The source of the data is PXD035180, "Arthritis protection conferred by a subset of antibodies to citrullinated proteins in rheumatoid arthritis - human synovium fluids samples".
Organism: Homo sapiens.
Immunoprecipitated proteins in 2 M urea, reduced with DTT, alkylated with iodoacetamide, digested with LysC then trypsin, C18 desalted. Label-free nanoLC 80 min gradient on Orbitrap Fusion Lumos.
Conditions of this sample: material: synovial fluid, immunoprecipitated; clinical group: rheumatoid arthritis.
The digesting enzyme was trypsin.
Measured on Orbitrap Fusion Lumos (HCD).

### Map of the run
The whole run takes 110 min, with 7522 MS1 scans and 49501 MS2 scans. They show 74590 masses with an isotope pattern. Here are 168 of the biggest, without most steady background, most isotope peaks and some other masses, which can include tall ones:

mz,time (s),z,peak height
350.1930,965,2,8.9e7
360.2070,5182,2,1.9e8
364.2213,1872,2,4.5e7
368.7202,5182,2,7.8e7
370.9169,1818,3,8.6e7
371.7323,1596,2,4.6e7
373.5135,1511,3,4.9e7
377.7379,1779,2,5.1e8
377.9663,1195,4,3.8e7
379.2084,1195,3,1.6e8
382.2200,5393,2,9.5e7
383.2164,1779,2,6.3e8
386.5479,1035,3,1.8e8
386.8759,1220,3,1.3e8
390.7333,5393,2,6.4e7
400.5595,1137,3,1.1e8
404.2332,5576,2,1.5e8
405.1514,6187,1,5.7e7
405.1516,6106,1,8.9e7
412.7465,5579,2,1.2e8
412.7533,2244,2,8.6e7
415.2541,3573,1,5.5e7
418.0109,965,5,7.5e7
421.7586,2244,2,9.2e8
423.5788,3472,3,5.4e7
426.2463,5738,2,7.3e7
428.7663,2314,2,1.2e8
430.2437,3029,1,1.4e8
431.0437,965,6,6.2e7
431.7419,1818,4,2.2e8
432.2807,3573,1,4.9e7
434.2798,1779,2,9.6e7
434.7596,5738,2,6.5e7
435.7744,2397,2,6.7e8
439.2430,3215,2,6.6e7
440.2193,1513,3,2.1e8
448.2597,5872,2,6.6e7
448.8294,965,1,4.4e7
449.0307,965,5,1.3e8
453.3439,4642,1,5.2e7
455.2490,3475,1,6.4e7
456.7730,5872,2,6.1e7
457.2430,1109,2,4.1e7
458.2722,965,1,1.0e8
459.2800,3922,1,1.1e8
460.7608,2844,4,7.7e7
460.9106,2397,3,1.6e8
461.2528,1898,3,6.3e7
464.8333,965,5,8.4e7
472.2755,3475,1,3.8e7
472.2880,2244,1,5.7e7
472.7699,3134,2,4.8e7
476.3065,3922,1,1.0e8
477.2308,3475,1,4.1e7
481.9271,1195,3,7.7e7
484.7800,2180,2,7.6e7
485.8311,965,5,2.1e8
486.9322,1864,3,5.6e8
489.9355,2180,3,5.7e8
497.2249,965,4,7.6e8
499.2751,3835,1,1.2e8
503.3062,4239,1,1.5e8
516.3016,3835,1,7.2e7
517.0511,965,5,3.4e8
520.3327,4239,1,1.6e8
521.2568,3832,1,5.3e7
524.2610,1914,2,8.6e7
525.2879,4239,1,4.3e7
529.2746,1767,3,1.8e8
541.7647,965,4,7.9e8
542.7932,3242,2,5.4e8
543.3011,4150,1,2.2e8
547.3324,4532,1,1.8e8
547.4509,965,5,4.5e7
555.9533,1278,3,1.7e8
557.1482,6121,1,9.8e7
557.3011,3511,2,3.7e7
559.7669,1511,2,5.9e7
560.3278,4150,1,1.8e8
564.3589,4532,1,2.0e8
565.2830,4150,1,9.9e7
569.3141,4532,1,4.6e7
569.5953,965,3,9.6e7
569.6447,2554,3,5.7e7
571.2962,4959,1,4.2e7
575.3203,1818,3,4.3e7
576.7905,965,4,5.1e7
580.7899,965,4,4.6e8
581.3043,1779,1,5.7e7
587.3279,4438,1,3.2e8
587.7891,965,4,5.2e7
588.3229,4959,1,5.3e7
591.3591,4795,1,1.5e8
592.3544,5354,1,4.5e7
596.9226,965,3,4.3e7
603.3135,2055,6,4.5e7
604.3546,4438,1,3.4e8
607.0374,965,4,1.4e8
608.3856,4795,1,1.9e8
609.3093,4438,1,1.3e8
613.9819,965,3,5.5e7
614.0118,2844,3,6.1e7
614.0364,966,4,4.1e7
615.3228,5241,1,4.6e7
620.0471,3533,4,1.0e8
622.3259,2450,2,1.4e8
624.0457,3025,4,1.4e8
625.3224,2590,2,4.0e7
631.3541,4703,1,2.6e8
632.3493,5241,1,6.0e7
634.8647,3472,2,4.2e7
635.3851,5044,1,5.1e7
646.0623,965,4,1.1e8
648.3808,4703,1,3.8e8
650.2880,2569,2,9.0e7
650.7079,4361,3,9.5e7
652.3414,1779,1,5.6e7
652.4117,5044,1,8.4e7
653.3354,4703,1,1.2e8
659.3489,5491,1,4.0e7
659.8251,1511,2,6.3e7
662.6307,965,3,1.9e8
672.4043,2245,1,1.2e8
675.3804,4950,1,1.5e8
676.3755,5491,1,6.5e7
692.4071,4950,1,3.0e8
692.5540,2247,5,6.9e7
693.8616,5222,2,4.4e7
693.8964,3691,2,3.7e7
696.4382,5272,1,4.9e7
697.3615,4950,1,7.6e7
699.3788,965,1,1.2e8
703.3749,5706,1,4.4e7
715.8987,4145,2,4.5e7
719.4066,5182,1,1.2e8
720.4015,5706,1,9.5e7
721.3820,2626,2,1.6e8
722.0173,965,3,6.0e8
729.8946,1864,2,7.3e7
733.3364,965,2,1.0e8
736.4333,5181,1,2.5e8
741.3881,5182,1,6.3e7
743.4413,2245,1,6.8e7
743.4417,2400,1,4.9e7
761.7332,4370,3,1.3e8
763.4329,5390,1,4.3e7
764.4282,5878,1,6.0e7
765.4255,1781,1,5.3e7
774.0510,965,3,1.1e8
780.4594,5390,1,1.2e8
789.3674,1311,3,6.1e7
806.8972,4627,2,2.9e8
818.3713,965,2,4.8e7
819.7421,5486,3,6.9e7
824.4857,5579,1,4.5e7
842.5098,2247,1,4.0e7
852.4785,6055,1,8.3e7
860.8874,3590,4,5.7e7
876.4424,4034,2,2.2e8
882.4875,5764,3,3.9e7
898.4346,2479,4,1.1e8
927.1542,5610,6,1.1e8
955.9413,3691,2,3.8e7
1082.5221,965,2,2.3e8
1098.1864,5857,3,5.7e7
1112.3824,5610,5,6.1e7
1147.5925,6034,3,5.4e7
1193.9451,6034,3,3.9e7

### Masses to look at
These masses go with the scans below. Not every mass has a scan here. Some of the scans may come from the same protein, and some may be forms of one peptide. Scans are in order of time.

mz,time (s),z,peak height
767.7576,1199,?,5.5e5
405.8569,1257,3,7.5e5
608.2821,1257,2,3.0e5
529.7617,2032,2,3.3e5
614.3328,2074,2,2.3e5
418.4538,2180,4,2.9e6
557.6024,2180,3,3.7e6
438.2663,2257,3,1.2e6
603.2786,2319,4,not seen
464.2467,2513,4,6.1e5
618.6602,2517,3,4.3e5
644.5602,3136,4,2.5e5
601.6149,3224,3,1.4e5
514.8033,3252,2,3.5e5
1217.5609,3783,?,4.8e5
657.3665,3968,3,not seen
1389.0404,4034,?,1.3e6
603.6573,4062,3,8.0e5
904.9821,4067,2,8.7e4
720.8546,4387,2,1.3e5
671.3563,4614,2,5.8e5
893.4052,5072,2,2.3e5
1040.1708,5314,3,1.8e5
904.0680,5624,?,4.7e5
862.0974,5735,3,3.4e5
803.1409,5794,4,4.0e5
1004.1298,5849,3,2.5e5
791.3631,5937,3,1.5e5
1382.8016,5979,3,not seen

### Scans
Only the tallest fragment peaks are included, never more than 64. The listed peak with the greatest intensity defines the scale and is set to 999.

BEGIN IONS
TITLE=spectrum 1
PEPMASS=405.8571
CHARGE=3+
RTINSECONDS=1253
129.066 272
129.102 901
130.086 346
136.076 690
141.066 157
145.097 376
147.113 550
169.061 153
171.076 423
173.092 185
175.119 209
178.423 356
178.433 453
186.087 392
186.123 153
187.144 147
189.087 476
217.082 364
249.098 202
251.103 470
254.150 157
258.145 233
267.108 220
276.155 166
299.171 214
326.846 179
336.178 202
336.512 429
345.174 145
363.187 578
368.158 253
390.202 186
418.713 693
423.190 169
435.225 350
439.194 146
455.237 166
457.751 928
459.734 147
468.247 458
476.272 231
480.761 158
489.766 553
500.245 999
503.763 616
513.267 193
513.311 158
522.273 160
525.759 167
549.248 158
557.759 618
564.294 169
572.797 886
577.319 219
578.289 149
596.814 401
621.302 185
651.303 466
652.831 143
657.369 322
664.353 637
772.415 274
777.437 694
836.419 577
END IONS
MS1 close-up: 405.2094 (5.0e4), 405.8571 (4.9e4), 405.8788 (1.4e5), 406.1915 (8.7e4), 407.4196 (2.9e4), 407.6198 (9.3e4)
Matches:
* TDYGKDLM(+15.99)EK 0.99
From: Apolipoprotein A-II (APOA2, P02652)
Labelled peaks:
y1 147.113
y2 276.155
y3 423.190
y5 651.303
y6^2 390.202
y7 836.419
y7^2 418.713
y8^2 500.245
y9^2 557.759
b2 217.082
y1-H2O 129.102
y1-NH3 130.086
y2-H2O 258.145
y7-CH4SO 772.415
y8-CH4SO^2 468.247
y9-CH4SO^2 525.759
y9-NH3^2 549.248
a2 189.087
imm Y 136.076

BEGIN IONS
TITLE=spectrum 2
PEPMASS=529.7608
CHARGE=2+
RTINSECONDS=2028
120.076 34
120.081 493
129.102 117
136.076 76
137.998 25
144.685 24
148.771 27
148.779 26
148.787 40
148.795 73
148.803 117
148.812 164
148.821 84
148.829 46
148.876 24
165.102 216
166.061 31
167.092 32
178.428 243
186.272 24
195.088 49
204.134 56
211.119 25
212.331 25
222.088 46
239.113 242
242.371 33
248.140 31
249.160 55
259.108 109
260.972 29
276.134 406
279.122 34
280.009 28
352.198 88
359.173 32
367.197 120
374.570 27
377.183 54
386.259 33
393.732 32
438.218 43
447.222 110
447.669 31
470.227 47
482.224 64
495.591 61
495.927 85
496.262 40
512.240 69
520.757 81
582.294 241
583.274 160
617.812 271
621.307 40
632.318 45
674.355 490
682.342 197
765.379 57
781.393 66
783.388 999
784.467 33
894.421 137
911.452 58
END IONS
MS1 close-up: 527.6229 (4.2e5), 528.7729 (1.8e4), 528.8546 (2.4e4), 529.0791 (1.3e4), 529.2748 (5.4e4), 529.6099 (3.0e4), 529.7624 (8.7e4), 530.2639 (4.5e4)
Matches:
* FQTVTDYGK 0.99
From: Apolipoprotein A-II (APOA2, P02652)
Labelled peaks:
y2 204.134
y3 367.197
y4 482.224
y5 583.274
y6 682.342
y7 783.388
y8 911.452
b2 276.134
b3 377.183
y1-H2O 129.102
y7-H2O 765.379
y8-NH3 894.421
y8-H2O^2 447.222
b2-NH3 259.108
b3-H2O 359.173
a2 248.140
prec-H2O^2 520.757
imm F 120.081
imm Y 136.076

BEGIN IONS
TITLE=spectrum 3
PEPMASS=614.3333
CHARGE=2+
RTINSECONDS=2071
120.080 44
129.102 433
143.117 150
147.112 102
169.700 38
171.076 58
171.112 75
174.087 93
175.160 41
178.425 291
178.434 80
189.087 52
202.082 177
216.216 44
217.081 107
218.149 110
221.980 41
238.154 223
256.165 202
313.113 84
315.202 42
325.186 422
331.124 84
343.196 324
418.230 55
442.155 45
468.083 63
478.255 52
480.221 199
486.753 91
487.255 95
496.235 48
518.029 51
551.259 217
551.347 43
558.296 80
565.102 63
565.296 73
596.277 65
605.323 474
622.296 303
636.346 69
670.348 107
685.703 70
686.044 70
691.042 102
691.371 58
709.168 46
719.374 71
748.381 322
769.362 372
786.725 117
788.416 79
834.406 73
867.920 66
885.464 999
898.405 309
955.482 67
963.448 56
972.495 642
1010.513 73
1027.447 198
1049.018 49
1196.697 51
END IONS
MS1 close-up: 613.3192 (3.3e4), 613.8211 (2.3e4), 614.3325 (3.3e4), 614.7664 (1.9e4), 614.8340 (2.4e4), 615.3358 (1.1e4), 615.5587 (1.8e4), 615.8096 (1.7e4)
Matches:
* (+27.99)-VKSPELQAEAK 0.60
* VK(+27.99)SPELQAEAK 0.25
From: Apolipoprotein A-II (APOA2, P02652)
Labelled peaks (top candidate):
y1 147.112
y2 218.149
y4 418.230
y7 788.416
y8 885.464
y9 972.495
y9^2 486.753
b2 256.165
b3 343.196
b9 1010.513
y1-H2O 129.102
b2-H2O 238.154
b3-H2O 325.186
a3 315.202
prec-H2O^2 605.323
y9^2 13C 487.255

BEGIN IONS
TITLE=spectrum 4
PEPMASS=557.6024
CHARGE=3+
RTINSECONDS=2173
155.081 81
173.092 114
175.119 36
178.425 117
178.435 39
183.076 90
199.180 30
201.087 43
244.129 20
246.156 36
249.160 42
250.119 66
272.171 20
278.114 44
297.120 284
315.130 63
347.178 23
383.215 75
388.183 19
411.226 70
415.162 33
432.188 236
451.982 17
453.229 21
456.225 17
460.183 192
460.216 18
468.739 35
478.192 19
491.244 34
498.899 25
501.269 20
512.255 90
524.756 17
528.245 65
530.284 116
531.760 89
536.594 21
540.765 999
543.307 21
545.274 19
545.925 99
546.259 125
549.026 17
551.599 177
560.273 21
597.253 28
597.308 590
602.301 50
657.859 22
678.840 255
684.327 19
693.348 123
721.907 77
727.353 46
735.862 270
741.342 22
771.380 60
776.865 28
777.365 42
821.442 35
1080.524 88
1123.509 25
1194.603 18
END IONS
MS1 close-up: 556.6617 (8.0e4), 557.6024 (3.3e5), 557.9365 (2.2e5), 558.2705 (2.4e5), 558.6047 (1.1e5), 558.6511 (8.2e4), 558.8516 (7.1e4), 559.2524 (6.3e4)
Matches:
* EANYIGSDKYFHAR 0.99
From: Serum amyloid A-1 protein (SAA1, P0DJI8) (or a close relative)
Labelled peaks:
y1 175.119
y2 246.156
y3 383.215
y4 530.284
y5 693.348
y5^2 347.178
y6 821.442
y6^2 411.226
y7^2 468.739
y8^2 512.255
y9 1080.524
y9^2 540.765
y10^2 597.308
y11^2 678.840
y12^2 735.862
y13^2 771.380
b2 201.087
b3 315.130
b4 478.192
y9-H2O^2 531.760
y12-NH3^2 727.353
b2-H2O 183.076
b3-H2O 297.120
b4-H2O 460.183
b10-H2O 1123.509
a2 173.092
prec-H2O^3 551.599
internal DK 244.129
internal NY-CO 250.119
internal NY 278.114
internal GSDK 388.183

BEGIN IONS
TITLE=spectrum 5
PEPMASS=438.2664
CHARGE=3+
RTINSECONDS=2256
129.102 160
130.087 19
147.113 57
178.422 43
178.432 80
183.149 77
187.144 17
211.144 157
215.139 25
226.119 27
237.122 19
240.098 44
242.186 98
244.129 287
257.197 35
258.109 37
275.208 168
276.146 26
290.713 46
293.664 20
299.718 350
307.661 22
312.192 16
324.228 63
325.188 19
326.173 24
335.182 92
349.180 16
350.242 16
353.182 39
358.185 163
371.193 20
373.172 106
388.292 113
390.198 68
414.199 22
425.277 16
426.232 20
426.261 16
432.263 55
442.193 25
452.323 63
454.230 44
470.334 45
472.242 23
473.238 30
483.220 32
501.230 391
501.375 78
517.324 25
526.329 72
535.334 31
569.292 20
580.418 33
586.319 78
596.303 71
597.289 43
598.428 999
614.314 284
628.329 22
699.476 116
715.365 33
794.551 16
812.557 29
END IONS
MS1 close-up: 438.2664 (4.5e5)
Matches:
* (+27.99)-SKEQLTPLIKK 0.55
* S(+27.99)KEQLTPLIKK 0.35
From: Apolipoprotein A-II (APOA2, P02652)
Labelled peaks (top candidate):
y1 147.113
y2 275.208
y3 388.292
y4 501.375
y5 598.428
y5^2 299.718
y6 699.476
y6^2 350.242
y7 812.557
y9^2 535.334
b2 244.129
b3 373.172
b4 501.230
b5 614.314
b5^2 307.661
b6 715.365
b6^2 358.185
y1-H2O 129.102
y1-NH3 130.087
y2-H2O 257.197
y7-H2O 794.551
y9-H2O^2 526.329
b2-H2O 226.119
b4-H2O 483.220
b5-H2O 596.303
b5-NH3 597.289
b6-H2O^2 349.180
a4 473.238
a5 586.319
prec-H2O^3 432.263
internal PL-CO 183.149
internal LT-CO 187.144
internal PL 211.144
internal LT 215.139
internal EQ-H2O 240.098
internal IK 242.186
internal EQ 258.109
internal LTP 312.192
internal PLI 324.228
internal EQL-H2O 353.182
internal EQL 371.193
internal LTPL 425.277
internal PLIK 452.323
internal EQLT 472.242

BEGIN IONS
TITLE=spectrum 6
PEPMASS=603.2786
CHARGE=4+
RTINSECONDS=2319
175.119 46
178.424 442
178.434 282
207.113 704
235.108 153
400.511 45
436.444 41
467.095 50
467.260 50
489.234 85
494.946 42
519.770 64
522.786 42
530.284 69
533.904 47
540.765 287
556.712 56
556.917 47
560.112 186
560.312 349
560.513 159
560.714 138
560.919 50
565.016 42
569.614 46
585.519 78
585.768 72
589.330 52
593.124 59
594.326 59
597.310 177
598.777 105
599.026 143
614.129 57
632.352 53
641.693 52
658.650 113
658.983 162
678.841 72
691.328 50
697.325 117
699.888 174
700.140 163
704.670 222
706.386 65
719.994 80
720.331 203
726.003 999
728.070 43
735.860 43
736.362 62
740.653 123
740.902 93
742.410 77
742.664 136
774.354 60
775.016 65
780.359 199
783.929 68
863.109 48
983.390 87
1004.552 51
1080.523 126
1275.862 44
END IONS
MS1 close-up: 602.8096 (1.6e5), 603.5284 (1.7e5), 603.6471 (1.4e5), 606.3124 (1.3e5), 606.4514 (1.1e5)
Compared with scan 4, the neutral mass is about 739.30 Da heavier. Recurring here: that scan's y1, y4, y9, y9^2, y10^2, y11^2 and y12^2.
Matches:
* AYSDM(+15.99)REANYIGSDKYFHAR 0.90
From: Serum amyloid A-1 protein (SAA1, P0DJI8) (or a close relative)
Labelled peaks:
y1 175.119
y4 530.284
y9 1080.523
y9^2 540.765
y10^2 597.310
y11^2 678.841
y12^2 735.860
y16^3 658.650
y18^3 726.003
y19^3 780.359
y19^4 585.519
b2 235.108
a2 207.113
prec-H2O^4 598.777
prec-NH3^4 599.026
y19^4 13C 585.768
y16^3 13C 658.983
y12^2 13C 736.362

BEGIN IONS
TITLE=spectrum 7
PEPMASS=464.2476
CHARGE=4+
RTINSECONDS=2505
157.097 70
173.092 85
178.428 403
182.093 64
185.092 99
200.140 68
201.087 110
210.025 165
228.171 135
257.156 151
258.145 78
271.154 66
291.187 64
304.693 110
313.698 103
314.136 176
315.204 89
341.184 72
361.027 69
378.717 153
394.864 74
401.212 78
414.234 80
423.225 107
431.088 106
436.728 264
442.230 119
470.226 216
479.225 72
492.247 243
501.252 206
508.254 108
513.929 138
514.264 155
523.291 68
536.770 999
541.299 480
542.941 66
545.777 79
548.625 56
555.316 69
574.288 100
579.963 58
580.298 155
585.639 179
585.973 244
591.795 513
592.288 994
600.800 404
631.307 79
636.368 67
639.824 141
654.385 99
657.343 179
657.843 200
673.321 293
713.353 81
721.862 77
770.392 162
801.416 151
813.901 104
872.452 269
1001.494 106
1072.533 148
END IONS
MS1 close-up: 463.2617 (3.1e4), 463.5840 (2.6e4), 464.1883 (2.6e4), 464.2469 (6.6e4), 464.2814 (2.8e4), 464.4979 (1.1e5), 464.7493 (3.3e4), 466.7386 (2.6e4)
Matches:
* VKSPELQAEAKSYFEK 0.99
From: Apolipoprotein A-II (APOA2, P02652)
Labelled peaks:
y3 423.225
y5 673.321
y6 801.416
y6^2 401.212
y7 872.452
y7^2 436.728
y8 1001.494
y8^2 501.252
y9 1072.533
y9^2 536.770
y10^2 600.800
y11^2 657.343
y12^2 721.862
y13^2 770.392
y13^3 513.929
y14^2 813.901
y14^3 542.941
y15^3 585.639
b2 228.171
b3 315.204
b5 541.299
b5^2 271.154
b6 654.385
y2-H2O 258.145
y8-H2O^2 492.247
y10-H2O^2 591.795
y10-NH3^2 592.288
y12-NH3^2 713.353
b5-H2O 523.291
b6-H2O 636.368
internal SP-CO 157.097
internal AE-CO 173.092
internal SP 185.092
internal AK 200.140
internal AE 201.087
internal SPE 314.136
internal KSPE 442.230
y13^3 13C 514.264
y15^3 13C 585.973
y11^2 13C 657.843

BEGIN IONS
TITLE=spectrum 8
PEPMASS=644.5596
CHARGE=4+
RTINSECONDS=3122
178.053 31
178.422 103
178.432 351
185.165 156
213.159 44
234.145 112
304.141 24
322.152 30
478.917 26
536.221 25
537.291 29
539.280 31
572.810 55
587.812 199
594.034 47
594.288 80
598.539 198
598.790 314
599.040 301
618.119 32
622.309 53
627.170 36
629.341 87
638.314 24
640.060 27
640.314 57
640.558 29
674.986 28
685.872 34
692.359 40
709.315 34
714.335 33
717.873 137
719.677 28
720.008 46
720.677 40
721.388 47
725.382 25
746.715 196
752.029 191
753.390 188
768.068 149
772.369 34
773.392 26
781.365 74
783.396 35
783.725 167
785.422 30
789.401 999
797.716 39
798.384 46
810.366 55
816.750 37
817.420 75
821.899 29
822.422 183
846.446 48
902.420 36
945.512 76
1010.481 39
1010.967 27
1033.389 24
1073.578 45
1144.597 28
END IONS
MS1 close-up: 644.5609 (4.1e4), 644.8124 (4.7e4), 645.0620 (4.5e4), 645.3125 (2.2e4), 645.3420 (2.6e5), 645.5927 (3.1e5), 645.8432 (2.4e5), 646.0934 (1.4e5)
Matches:
* SPHPPEKC(+57.02)VEEFKSLTSC(+57.02)LDSK 0.90
From: Apolipoprotein M (APOM, O95445)
Labelled peaks:
y2 234.145
y6 709.315
y7 810.366
y9 1010.481
y13^2 772.369
y14^2 821.899
y18^3 719.677
y19^3 752.029
y20^3 797.716
y20^4 598.539
b3 322.152
b7 773.392
b20^3 781.365
b3-H2O 304.141
prec-H2O^4 640.060
y20^4 13C 598.790
y20^4 13C2 599.040
prec-H2O^4 13C 640.314
y18^3 13C 720.008

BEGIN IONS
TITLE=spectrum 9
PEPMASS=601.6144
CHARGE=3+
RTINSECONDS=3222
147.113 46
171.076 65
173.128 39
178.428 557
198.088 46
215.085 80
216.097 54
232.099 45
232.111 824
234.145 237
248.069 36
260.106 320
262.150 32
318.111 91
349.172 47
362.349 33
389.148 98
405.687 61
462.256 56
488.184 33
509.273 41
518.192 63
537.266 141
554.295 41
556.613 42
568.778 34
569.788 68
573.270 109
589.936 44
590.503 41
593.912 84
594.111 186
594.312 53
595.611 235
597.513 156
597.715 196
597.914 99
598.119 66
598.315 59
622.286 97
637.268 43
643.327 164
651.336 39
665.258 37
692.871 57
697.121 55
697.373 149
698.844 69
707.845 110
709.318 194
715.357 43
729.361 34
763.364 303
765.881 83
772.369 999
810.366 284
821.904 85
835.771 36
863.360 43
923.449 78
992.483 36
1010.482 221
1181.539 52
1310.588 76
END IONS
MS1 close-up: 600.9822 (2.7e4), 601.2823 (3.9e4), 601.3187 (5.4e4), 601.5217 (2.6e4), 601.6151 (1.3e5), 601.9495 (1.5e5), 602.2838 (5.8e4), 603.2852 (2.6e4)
Against scan 8, this peptide measures about 772.39 Da lighter. The peaks in common include scan 8's y2, y6, y7, y9, y13^2 and y14^2.
Matches:
* C(+57.02)VEEFKSLTSC(+57.02)LDSK 0.99
From: Apolipoprotein M (APOM, O95445)
Labelled peaks:
y1 147.113
y2 234.145
y3 349.172
y4 462.256
y5 622.286
y6 709.318
y7 810.366
y7^2 405.687
y8 923.449
y9 1010.482
y10^2 569.788
y11^2 643.327
y12^2 707.845
y13^2 772.369
y14^2 821.904
b2 260.106
b3 389.148
b4 518.192
b5 665.258
b10 1181.539
y12-H2O^2 698.844
y13-H2O^2 763.364
b7-NH3 863.360
a2 232.111
a5 637.268
prec-H2O^3 595.611
internal SC(+57.02) 248.069

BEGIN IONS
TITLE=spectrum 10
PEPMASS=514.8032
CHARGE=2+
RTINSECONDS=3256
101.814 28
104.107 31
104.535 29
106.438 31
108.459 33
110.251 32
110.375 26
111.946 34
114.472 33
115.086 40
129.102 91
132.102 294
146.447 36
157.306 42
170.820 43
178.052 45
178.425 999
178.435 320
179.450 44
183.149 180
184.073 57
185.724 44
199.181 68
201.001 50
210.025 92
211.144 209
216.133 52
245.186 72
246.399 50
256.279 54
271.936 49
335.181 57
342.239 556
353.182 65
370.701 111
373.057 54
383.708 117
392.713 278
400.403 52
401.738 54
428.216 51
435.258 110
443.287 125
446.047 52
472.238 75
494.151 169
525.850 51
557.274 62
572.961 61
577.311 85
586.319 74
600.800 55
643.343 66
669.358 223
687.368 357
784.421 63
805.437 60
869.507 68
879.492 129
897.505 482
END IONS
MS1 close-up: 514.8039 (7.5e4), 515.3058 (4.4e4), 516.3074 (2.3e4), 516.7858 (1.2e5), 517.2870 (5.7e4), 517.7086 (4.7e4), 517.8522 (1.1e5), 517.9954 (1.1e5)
Matches:
* SKEQLTPLI 0.98
From: Apolipoprotein A-II (APOA2, P02652)
Labelled peaks:
y1 132.102
y2 245.186
y3 342.239
y4 443.287
b2 216.133
b5 586.319
b6 687.368
b7 784.421
b7^2 392.713
b8 897.505
b6-H2O 669.358
b6-H2O^2 335.181
b7-H2O^2 383.708
b8-H2O 879.492
a8 869.507
internal PL-CO 183.149
internal PL 211.144
internal EQLT 472.238

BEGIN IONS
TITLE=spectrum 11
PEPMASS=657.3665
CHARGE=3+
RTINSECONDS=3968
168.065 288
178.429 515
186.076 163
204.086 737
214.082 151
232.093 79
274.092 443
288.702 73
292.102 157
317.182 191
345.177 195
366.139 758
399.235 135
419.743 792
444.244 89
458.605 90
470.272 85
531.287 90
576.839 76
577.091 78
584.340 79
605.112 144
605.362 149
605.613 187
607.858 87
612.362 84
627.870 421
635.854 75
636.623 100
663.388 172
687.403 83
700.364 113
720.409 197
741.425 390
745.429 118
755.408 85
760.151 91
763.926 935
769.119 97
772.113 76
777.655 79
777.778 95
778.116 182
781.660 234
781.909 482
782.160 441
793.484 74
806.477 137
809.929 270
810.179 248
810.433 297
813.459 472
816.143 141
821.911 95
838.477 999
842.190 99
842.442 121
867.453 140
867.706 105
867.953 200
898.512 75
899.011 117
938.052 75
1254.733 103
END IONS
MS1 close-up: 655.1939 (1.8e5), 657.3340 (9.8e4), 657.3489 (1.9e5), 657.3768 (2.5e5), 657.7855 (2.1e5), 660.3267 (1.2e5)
Matches:
* SSGLVSNAPGVQIRVPGFGK 0.90
From: Phosphatidylcholine-sterol acyltransferase (LCAT, P04180)
Labelled peaks:
y12 1254.733
y12^2 627.870
y13^2 663.388
y14^2 720.409
y15^2 763.926
y16^2 813.459
y18^2 898.512
b3 232.093
b4 345.177
b5 444.244
y15-NH3^2 755.408
b3-H2O 214.082
a4 317.182
y18^2 13C 899.011

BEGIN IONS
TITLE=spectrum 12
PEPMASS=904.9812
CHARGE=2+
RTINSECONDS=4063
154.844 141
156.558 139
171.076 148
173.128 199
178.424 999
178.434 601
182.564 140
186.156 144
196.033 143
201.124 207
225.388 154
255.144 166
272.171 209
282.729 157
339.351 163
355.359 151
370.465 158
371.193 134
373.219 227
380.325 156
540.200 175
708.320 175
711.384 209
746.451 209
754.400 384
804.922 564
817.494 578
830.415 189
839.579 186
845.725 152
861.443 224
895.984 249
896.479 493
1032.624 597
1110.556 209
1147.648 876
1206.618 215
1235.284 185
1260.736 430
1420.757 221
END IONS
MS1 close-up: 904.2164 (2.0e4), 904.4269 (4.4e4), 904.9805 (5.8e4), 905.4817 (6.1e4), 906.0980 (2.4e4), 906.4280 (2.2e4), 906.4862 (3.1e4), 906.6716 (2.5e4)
Matches:
* SLTSC(+57.02)LDSKAFLLTPR 0.99
From: Apolipoprotein M (APOM, O95445)
Labelled peaks:
y2 272.171
y3 373.219
y6 746.451
y7 817.494
y9 1032.624
y10 1147.648
y11 1260.736
y12 1420.757
y13^2 754.400
y14^2 804.922
b2 201.124
y2-NH3 255.144
b4-H2O 371.193
a2 173.128
prec-H2O^2 895.984
prec-NH3^2 896.479

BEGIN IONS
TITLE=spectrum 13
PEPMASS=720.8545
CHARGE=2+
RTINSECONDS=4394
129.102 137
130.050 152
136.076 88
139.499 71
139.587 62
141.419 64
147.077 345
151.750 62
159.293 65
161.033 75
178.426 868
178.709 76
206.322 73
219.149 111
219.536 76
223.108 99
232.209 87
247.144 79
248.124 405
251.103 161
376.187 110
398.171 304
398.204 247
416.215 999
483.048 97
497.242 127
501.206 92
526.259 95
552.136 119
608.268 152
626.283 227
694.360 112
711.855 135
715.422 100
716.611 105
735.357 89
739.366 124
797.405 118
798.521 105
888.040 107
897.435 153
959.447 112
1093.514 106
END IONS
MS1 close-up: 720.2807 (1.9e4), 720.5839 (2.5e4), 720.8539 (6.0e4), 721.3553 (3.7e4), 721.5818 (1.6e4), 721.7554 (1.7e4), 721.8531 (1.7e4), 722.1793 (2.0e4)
Matches:
* SYFVELGTQPATQ 0.99
From: Apolipoprotein A-II (APOA2, P02652)
Labelled peaks:
y1 147.077
y2 248.124
y4 416.215
b2 251.103
b3 398.171
b4 497.242
b5 626.283
b6 739.366
b8 897.435
y1-NH3 130.050
y4-H2O 398.204
y5-H2O 526.259
b5-H2O 608.268
a2 223.108
prec-H2O^2 711.855
internal FV-CO 219.149
internal FV 247.144
internal FVE 376.187
imm Y 136.076

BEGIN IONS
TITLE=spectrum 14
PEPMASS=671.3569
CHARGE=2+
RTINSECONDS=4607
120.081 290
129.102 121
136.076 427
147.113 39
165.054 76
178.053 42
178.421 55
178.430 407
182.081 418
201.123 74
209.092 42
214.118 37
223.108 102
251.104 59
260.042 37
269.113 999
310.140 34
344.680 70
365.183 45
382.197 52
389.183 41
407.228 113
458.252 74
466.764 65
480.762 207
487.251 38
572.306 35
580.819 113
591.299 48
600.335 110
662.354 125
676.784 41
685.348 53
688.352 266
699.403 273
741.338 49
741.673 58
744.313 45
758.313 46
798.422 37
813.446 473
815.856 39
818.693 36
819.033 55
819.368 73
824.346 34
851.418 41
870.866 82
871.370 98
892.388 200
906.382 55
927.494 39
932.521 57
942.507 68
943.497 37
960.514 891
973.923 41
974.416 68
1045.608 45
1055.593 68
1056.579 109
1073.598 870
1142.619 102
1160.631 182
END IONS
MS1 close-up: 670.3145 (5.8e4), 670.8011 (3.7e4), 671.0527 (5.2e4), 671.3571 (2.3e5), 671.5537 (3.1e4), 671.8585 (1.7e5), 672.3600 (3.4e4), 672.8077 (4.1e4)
Matches:
* KAGTELVNFLSY 0.99
From: Apolipoprotein A-II (APOA2, P02652)
Labelled peaks:
y1 182.081
y2 269.113
y3 382.197
b5 487.251
b6 600.335
b7 699.403
b8 813.446
b8^2 407.228
b9 960.514
b9^2 480.762
b10 1073.598
b11 1160.631
b11^2 580.819
y2-H2O 251.104
b9-H2O 942.507
b9-NH3 943.497
b10-H2O 1055.593
b10-NH3 1056.579
b11-H2O 1142.619
b11-NH3^2 572.306
a9 932.521
a10 1045.608
prec-H2O^2 662.354
internal LS 201.123
internal VN 214.118
imm F 120.081
imm Y 136.076

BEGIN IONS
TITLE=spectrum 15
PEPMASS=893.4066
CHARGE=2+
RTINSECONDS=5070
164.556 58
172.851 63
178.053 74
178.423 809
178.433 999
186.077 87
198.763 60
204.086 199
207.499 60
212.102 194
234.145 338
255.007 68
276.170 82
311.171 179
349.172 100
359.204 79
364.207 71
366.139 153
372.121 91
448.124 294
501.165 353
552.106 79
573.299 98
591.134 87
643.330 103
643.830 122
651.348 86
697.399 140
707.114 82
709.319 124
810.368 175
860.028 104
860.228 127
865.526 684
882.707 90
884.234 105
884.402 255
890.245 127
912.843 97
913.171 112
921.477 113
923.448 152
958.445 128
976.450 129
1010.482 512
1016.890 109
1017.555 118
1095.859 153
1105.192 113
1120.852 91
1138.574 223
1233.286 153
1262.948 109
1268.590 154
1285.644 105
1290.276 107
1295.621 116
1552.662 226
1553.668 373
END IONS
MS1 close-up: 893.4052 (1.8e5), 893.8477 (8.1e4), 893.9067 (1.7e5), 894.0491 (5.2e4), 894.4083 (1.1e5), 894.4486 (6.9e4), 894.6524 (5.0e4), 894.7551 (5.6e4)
Against scan 9, the neutral mass is about 17.02 Da lighter. Shared peaks include scan 9's y2, y3, y6, y7, y8, y9 and y11^2. Shifted by that mass: scan 9's b3 to 372.121, b4 to 501.165.
Matches:
* C(+39.99)VEEFKSLTSC(+57.02)LDSK 0.70
From: Apolipoprotein M (APOM, O95445), if the peptide is right
Labelled peaks:
y2 234.145
y3 349.172
y6 709.319
y7 810.368
y8 923.448
y9 1010.482
y10 1138.574
y11 1285.644
y11^2 643.330
b3 372.121
b4 501.165
b8 976.450
b13 1552.662
b8-H2O 958.445
prec-H2O^2 884.402
y11^2 13C 643.830
b13 13C 1553.668

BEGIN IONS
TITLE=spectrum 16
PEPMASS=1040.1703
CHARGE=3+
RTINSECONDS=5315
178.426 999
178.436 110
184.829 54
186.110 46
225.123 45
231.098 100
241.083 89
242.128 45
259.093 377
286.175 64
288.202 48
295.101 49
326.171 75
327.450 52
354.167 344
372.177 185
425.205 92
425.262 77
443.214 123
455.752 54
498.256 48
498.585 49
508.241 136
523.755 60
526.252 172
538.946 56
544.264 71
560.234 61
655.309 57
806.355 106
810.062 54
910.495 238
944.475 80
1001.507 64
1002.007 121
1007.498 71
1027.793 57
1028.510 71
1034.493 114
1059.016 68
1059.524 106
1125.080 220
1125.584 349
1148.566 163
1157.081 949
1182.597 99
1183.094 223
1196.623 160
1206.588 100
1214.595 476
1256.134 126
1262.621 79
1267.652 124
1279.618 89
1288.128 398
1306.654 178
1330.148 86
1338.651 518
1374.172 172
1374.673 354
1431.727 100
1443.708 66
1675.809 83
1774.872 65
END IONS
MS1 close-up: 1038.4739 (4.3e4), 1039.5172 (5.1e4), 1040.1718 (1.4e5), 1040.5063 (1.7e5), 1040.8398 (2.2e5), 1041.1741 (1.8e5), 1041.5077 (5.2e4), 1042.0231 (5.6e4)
Matches:
* EELATFDPVDNIVFNM(+15.99)AAGSAPM(+15.99)QLHLR 0.99
From: Apolipoprotein M (APOM, O95445)
Labelled peaks:
y2 288.202
y3 425.262
y7 910.495
y7^2 455.752
y10 1125.584
y11 1196.623
y12 1267.652
y15 1675.809
y16 1774.872
y17^2 944.475
y18^2 1001.507
y19^2 1059.016
y21^2 1157.081
y22^2 1214.595
y23^2 1288.128
y24^2 1338.651
y25^2 1374.172
b2 259.093
b3 372.177
b4 443.214
b5 544.264
b7 806.355
b13 1443.708
y21-CH4SO^2 1125.080
y21-NH3^2 1148.566
y22-CH4SO^2 1182.597
y23-CH4SO^2 1256.134
y23-NH3^2 1279.618
y24-CH4SO^2 1306.654
y24-NH3^2 1330.148
b2-H2O 241.083
b3-H2O 354.167
b4-H2O 425.205
b5-H2O 526.252
a2 231.098
prec-NH3^3 1034.493
internal LAT 286.175
y18^2 13C 1002.007
y19^2 13C 1059.524
y22-CH4SO^2 13C 1183.094
y25^2 13C 1374.673

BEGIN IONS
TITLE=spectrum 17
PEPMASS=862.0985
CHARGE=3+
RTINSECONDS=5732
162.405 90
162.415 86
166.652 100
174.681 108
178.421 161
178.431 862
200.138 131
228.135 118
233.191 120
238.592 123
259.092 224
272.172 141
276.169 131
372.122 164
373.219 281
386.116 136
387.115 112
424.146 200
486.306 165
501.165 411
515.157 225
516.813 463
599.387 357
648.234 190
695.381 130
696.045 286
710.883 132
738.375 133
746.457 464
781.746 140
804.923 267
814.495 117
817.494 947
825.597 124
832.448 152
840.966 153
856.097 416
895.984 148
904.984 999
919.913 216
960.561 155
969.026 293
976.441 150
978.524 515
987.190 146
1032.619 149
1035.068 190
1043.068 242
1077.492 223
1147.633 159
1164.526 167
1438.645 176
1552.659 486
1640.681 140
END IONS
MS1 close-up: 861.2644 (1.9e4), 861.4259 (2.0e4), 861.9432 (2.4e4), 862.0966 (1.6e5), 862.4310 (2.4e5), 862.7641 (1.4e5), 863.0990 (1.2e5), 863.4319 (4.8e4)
Compared with scan 12, this peptide measures about 775.33 Da heavier. Recurring here: scan 12's y2, y3, y6, y7, y9, y10 and y14^2. Moved by the same mass: that scan's b2 to 976.441 (b8 here).
Matches:
* C(+39.99)VEEFKSLTSC(+57.02)LDSKAFLLTPR 0.70
From: Apolipoprotein M (APOM, O95445), if the peptide is right
Labelled peaks:
y2 272.172
y3 373.219
y4 486.306
y5 599.387
y6 746.457
y7 817.494
y9 1032.619
y9^2 516.813
y10 1147.633
y12^2 710.883
y14^2 804.923
y16^2 904.984
y17^2 969.026
b3 372.122
b4 501.165
b5 648.234
b8 976.441
b9 1077.492
b10 1164.526
b13 1552.659
b16^2 919.913
y16-H2O^2 895.984
prec-H2O^3 856.097
internal KA 200.138
internal EE 259.092
internal FK 276.169

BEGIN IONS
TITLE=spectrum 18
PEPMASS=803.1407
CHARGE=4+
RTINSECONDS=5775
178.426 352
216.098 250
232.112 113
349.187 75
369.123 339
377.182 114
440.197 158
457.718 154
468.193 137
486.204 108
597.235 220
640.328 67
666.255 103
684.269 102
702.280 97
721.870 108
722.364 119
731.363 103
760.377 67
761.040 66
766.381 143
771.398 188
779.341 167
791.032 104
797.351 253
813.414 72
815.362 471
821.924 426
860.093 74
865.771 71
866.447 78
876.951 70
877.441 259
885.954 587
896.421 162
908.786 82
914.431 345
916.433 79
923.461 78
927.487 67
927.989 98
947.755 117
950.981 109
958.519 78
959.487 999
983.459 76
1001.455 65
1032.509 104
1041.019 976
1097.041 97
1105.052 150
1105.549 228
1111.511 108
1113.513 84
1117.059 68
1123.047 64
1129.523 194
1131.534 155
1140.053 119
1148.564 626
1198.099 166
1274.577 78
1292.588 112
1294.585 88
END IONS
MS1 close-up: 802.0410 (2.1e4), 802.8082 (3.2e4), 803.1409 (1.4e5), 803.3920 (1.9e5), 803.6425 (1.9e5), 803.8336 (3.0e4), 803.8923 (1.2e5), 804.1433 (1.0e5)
Matches:
* EPC(+57.02)VESLVSQYFQTVTDYGKDLM(+15.99)EKVK 0.90
From: Apolipoprotein A-II (APOA2, P02652)
Labelled peaks:
y12^2 721.870
y13^2 771.398
y14^2 821.924
y15^2 885.954
y16^2 959.487
y17^2 1041.019
y18^2 1105.052
y19^2 1148.564
y20^2 1198.099
y22^3 865.771
y23^3 908.786
b4 486.204
b6 702.280
b7 815.362
b8 914.431
b9 1001.455
b10 1129.523
b11 1292.588
y14-NH3^2 813.414
y15-H2O^2 876.951
y15-NH3^2 877.441
y16-CH4SO^2 927.487
y16-NH3^2 950.981
y17-NH3^2 1032.509
y19-NH3^2 1140.053
b3-H2O 369.123
b4-H2O 468.193
b5-H2O 597.235
b6-H2O 684.269
b7-H2O 797.351
b8-H2O 896.421
b9-H2O 983.459
b10-H2O 1111.511
b11-H2O 1274.577
internal SQ 216.098
internal YGK 349.187
internal FQT 377.182
y16-CH4SO^2 13C 927.989
y18^2 13C 1105.549

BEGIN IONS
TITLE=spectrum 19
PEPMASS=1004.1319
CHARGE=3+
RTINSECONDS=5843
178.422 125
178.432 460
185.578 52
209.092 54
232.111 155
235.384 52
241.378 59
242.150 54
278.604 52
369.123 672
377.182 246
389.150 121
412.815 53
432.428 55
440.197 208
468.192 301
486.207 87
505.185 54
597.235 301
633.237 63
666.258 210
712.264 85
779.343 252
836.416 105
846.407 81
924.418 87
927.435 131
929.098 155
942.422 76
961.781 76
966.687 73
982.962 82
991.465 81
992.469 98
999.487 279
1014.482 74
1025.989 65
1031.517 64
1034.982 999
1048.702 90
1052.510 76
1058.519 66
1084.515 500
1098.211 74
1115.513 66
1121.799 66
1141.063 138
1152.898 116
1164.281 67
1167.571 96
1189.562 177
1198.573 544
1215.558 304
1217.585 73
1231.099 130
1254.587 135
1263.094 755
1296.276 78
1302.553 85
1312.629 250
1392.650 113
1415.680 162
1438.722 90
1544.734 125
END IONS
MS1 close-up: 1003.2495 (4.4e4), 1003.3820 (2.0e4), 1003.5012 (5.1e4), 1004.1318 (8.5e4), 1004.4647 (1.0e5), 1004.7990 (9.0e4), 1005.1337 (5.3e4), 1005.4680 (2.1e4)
Matches:
* EPC(+57.02)VES(+27.99)LVSQYFQTVTDYGKDLM(+15.99)EK 0.90
From: Apolipoprotein A-II (APOA2, P02652)
Labelled peaks:
y7 836.416
y8 999.487
y10 1215.558
y12 1415.680
y15^2 927.435
y16^2 991.465
y17^2 1034.982
y18^2 1084.515
y19^2 1141.063
y20^2 1198.573
y21^2 1263.094
y22^2 1312.629
y23^2 1392.650
b4 486.207
b8 942.422
y16-NH3^2 982.962
y17-H2O^2 1025.989
y18-CH4SO^2 1052.510
y20-H2O^2 1189.562
y21-CH4SO^2 1231.099
y21-NH3^2 1254.587
b2-H2O 209.092
b3-H2O 369.123
b4-H2O 468.192
b5-H2O 597.235
b6-H2O 712.264
b8-H2O 924.418
internal FQT 377.182
internal C(+57.02)VE 389.150

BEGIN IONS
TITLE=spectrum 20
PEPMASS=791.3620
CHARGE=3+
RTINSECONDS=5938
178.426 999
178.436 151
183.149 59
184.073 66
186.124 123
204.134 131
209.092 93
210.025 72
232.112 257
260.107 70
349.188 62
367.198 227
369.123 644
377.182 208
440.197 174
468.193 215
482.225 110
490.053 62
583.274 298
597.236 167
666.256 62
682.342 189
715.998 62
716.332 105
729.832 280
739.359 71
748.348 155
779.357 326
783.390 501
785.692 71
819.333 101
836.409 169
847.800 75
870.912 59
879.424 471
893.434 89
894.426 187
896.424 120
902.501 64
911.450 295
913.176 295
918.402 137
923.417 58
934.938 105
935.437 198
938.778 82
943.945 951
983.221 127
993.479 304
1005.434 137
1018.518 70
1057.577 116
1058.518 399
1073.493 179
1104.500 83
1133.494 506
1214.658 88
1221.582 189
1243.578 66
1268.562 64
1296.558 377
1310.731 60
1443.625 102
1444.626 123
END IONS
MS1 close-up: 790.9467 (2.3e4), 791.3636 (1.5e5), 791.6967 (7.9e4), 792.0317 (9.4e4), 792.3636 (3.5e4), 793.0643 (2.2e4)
Matches: unassigned

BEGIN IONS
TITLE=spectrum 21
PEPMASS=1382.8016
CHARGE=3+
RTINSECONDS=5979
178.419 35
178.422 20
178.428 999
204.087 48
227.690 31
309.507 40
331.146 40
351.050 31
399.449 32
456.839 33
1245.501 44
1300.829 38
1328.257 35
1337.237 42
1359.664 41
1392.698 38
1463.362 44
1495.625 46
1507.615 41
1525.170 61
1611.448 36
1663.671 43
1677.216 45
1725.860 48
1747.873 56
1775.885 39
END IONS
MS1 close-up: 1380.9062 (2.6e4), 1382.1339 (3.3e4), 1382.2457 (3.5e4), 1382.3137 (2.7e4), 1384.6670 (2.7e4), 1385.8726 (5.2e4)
Matches: not identified

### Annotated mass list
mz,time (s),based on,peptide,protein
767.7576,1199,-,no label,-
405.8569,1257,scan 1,TDYGKDLM(+15.99)EK,APOA2
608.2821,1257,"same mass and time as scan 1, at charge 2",TDYGKDLM(+15.99)EK,APOA2
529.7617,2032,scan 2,FQTVTDYGK,APOA2
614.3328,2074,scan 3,(+27.99)-VKSPELQAEAK (site uncertain),APOA2
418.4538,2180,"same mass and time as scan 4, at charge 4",EANYIGSDKYFHAR,SAA1 (or a close relative)
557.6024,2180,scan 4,EANYIGSDKYFHAR,SAA1 (or a close relative)
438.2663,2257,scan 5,(+27.99)-SKEQLTPLIKK (site uncertain),APOA2
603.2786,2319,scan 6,AYSDM(+15.99)REANYIGSDKYFHAR,SAA1 (or a close relative)
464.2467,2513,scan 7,VKSPELQAEAKSYFEK,APOA2
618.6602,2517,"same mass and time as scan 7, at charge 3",VKSPELQAEAKSYFEK,APOA2
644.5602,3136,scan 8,SPHPPEKC(+57.02)VEEFKSLTSC(+57.02)LDSK,APOM
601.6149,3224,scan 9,C(+57.02)VEEFKSLTSC(+57.02)LDSK,APOM
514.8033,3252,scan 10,SKEQLTPLI,APOA2
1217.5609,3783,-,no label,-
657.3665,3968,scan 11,SSGLVSNAPGVQIRVPGFGK,LCAT
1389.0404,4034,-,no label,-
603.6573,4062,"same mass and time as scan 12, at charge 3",SLTSC(+57.02)LDSKAFLLTPR,APOM
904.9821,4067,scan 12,SLTSC(+57.02)LDSKAFLLTPR,APOM
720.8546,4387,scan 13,SYFVELGTQPATQ,APOA2
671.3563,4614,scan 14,KAGTELVNFLSY,APOA2
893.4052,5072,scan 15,C(+39.99)VEEFKSLTSC(+57.02)LDSK (uncertain),"APOM, if the peptide is right"
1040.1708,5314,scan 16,EELATFDPVDNIVFNM(+15.99)AAGSAPM(+15.99)QLHLR,APOM
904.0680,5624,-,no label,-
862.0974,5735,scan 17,C(+39.99)VEEFKSLTSC(+57.02)LDSKAFLLTPR (uncertain),"APOM, if the peptide is right"
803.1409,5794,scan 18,EPC(+57.02)VESLVSQYFQTVTDYGKDLM(+15.99)EKVK,APOA2
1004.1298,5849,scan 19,EPC(+57.02)VES(+27.99)LVSQYFQTVTDYGKDLM(+15.99)EK,APOA2
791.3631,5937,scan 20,no label,-
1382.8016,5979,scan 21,no label,-

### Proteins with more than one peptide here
- Scans 1, 2, 3, 5, 7, 10, 13, 14, 18 and 19: 10 peptides of Apolipoprotein A-II (APOA2, P02652). These scans cover residues 27-100 of its 100 residues.
- Scans 4 and 6: 2 peptides of Serum amyloid A-1 protein (SAA1, P0DJI8). These scans cover residues 38-57 of its 122 residues. Each could also come from a close relative.
- Scans 8, 9, 12 and 16: 4 peptides of Apolipoprotein M (APOM, O95445). These scans cover residues 58-85 and 150-178 of its 188 residues. Scans 15 and 17 may belong here too.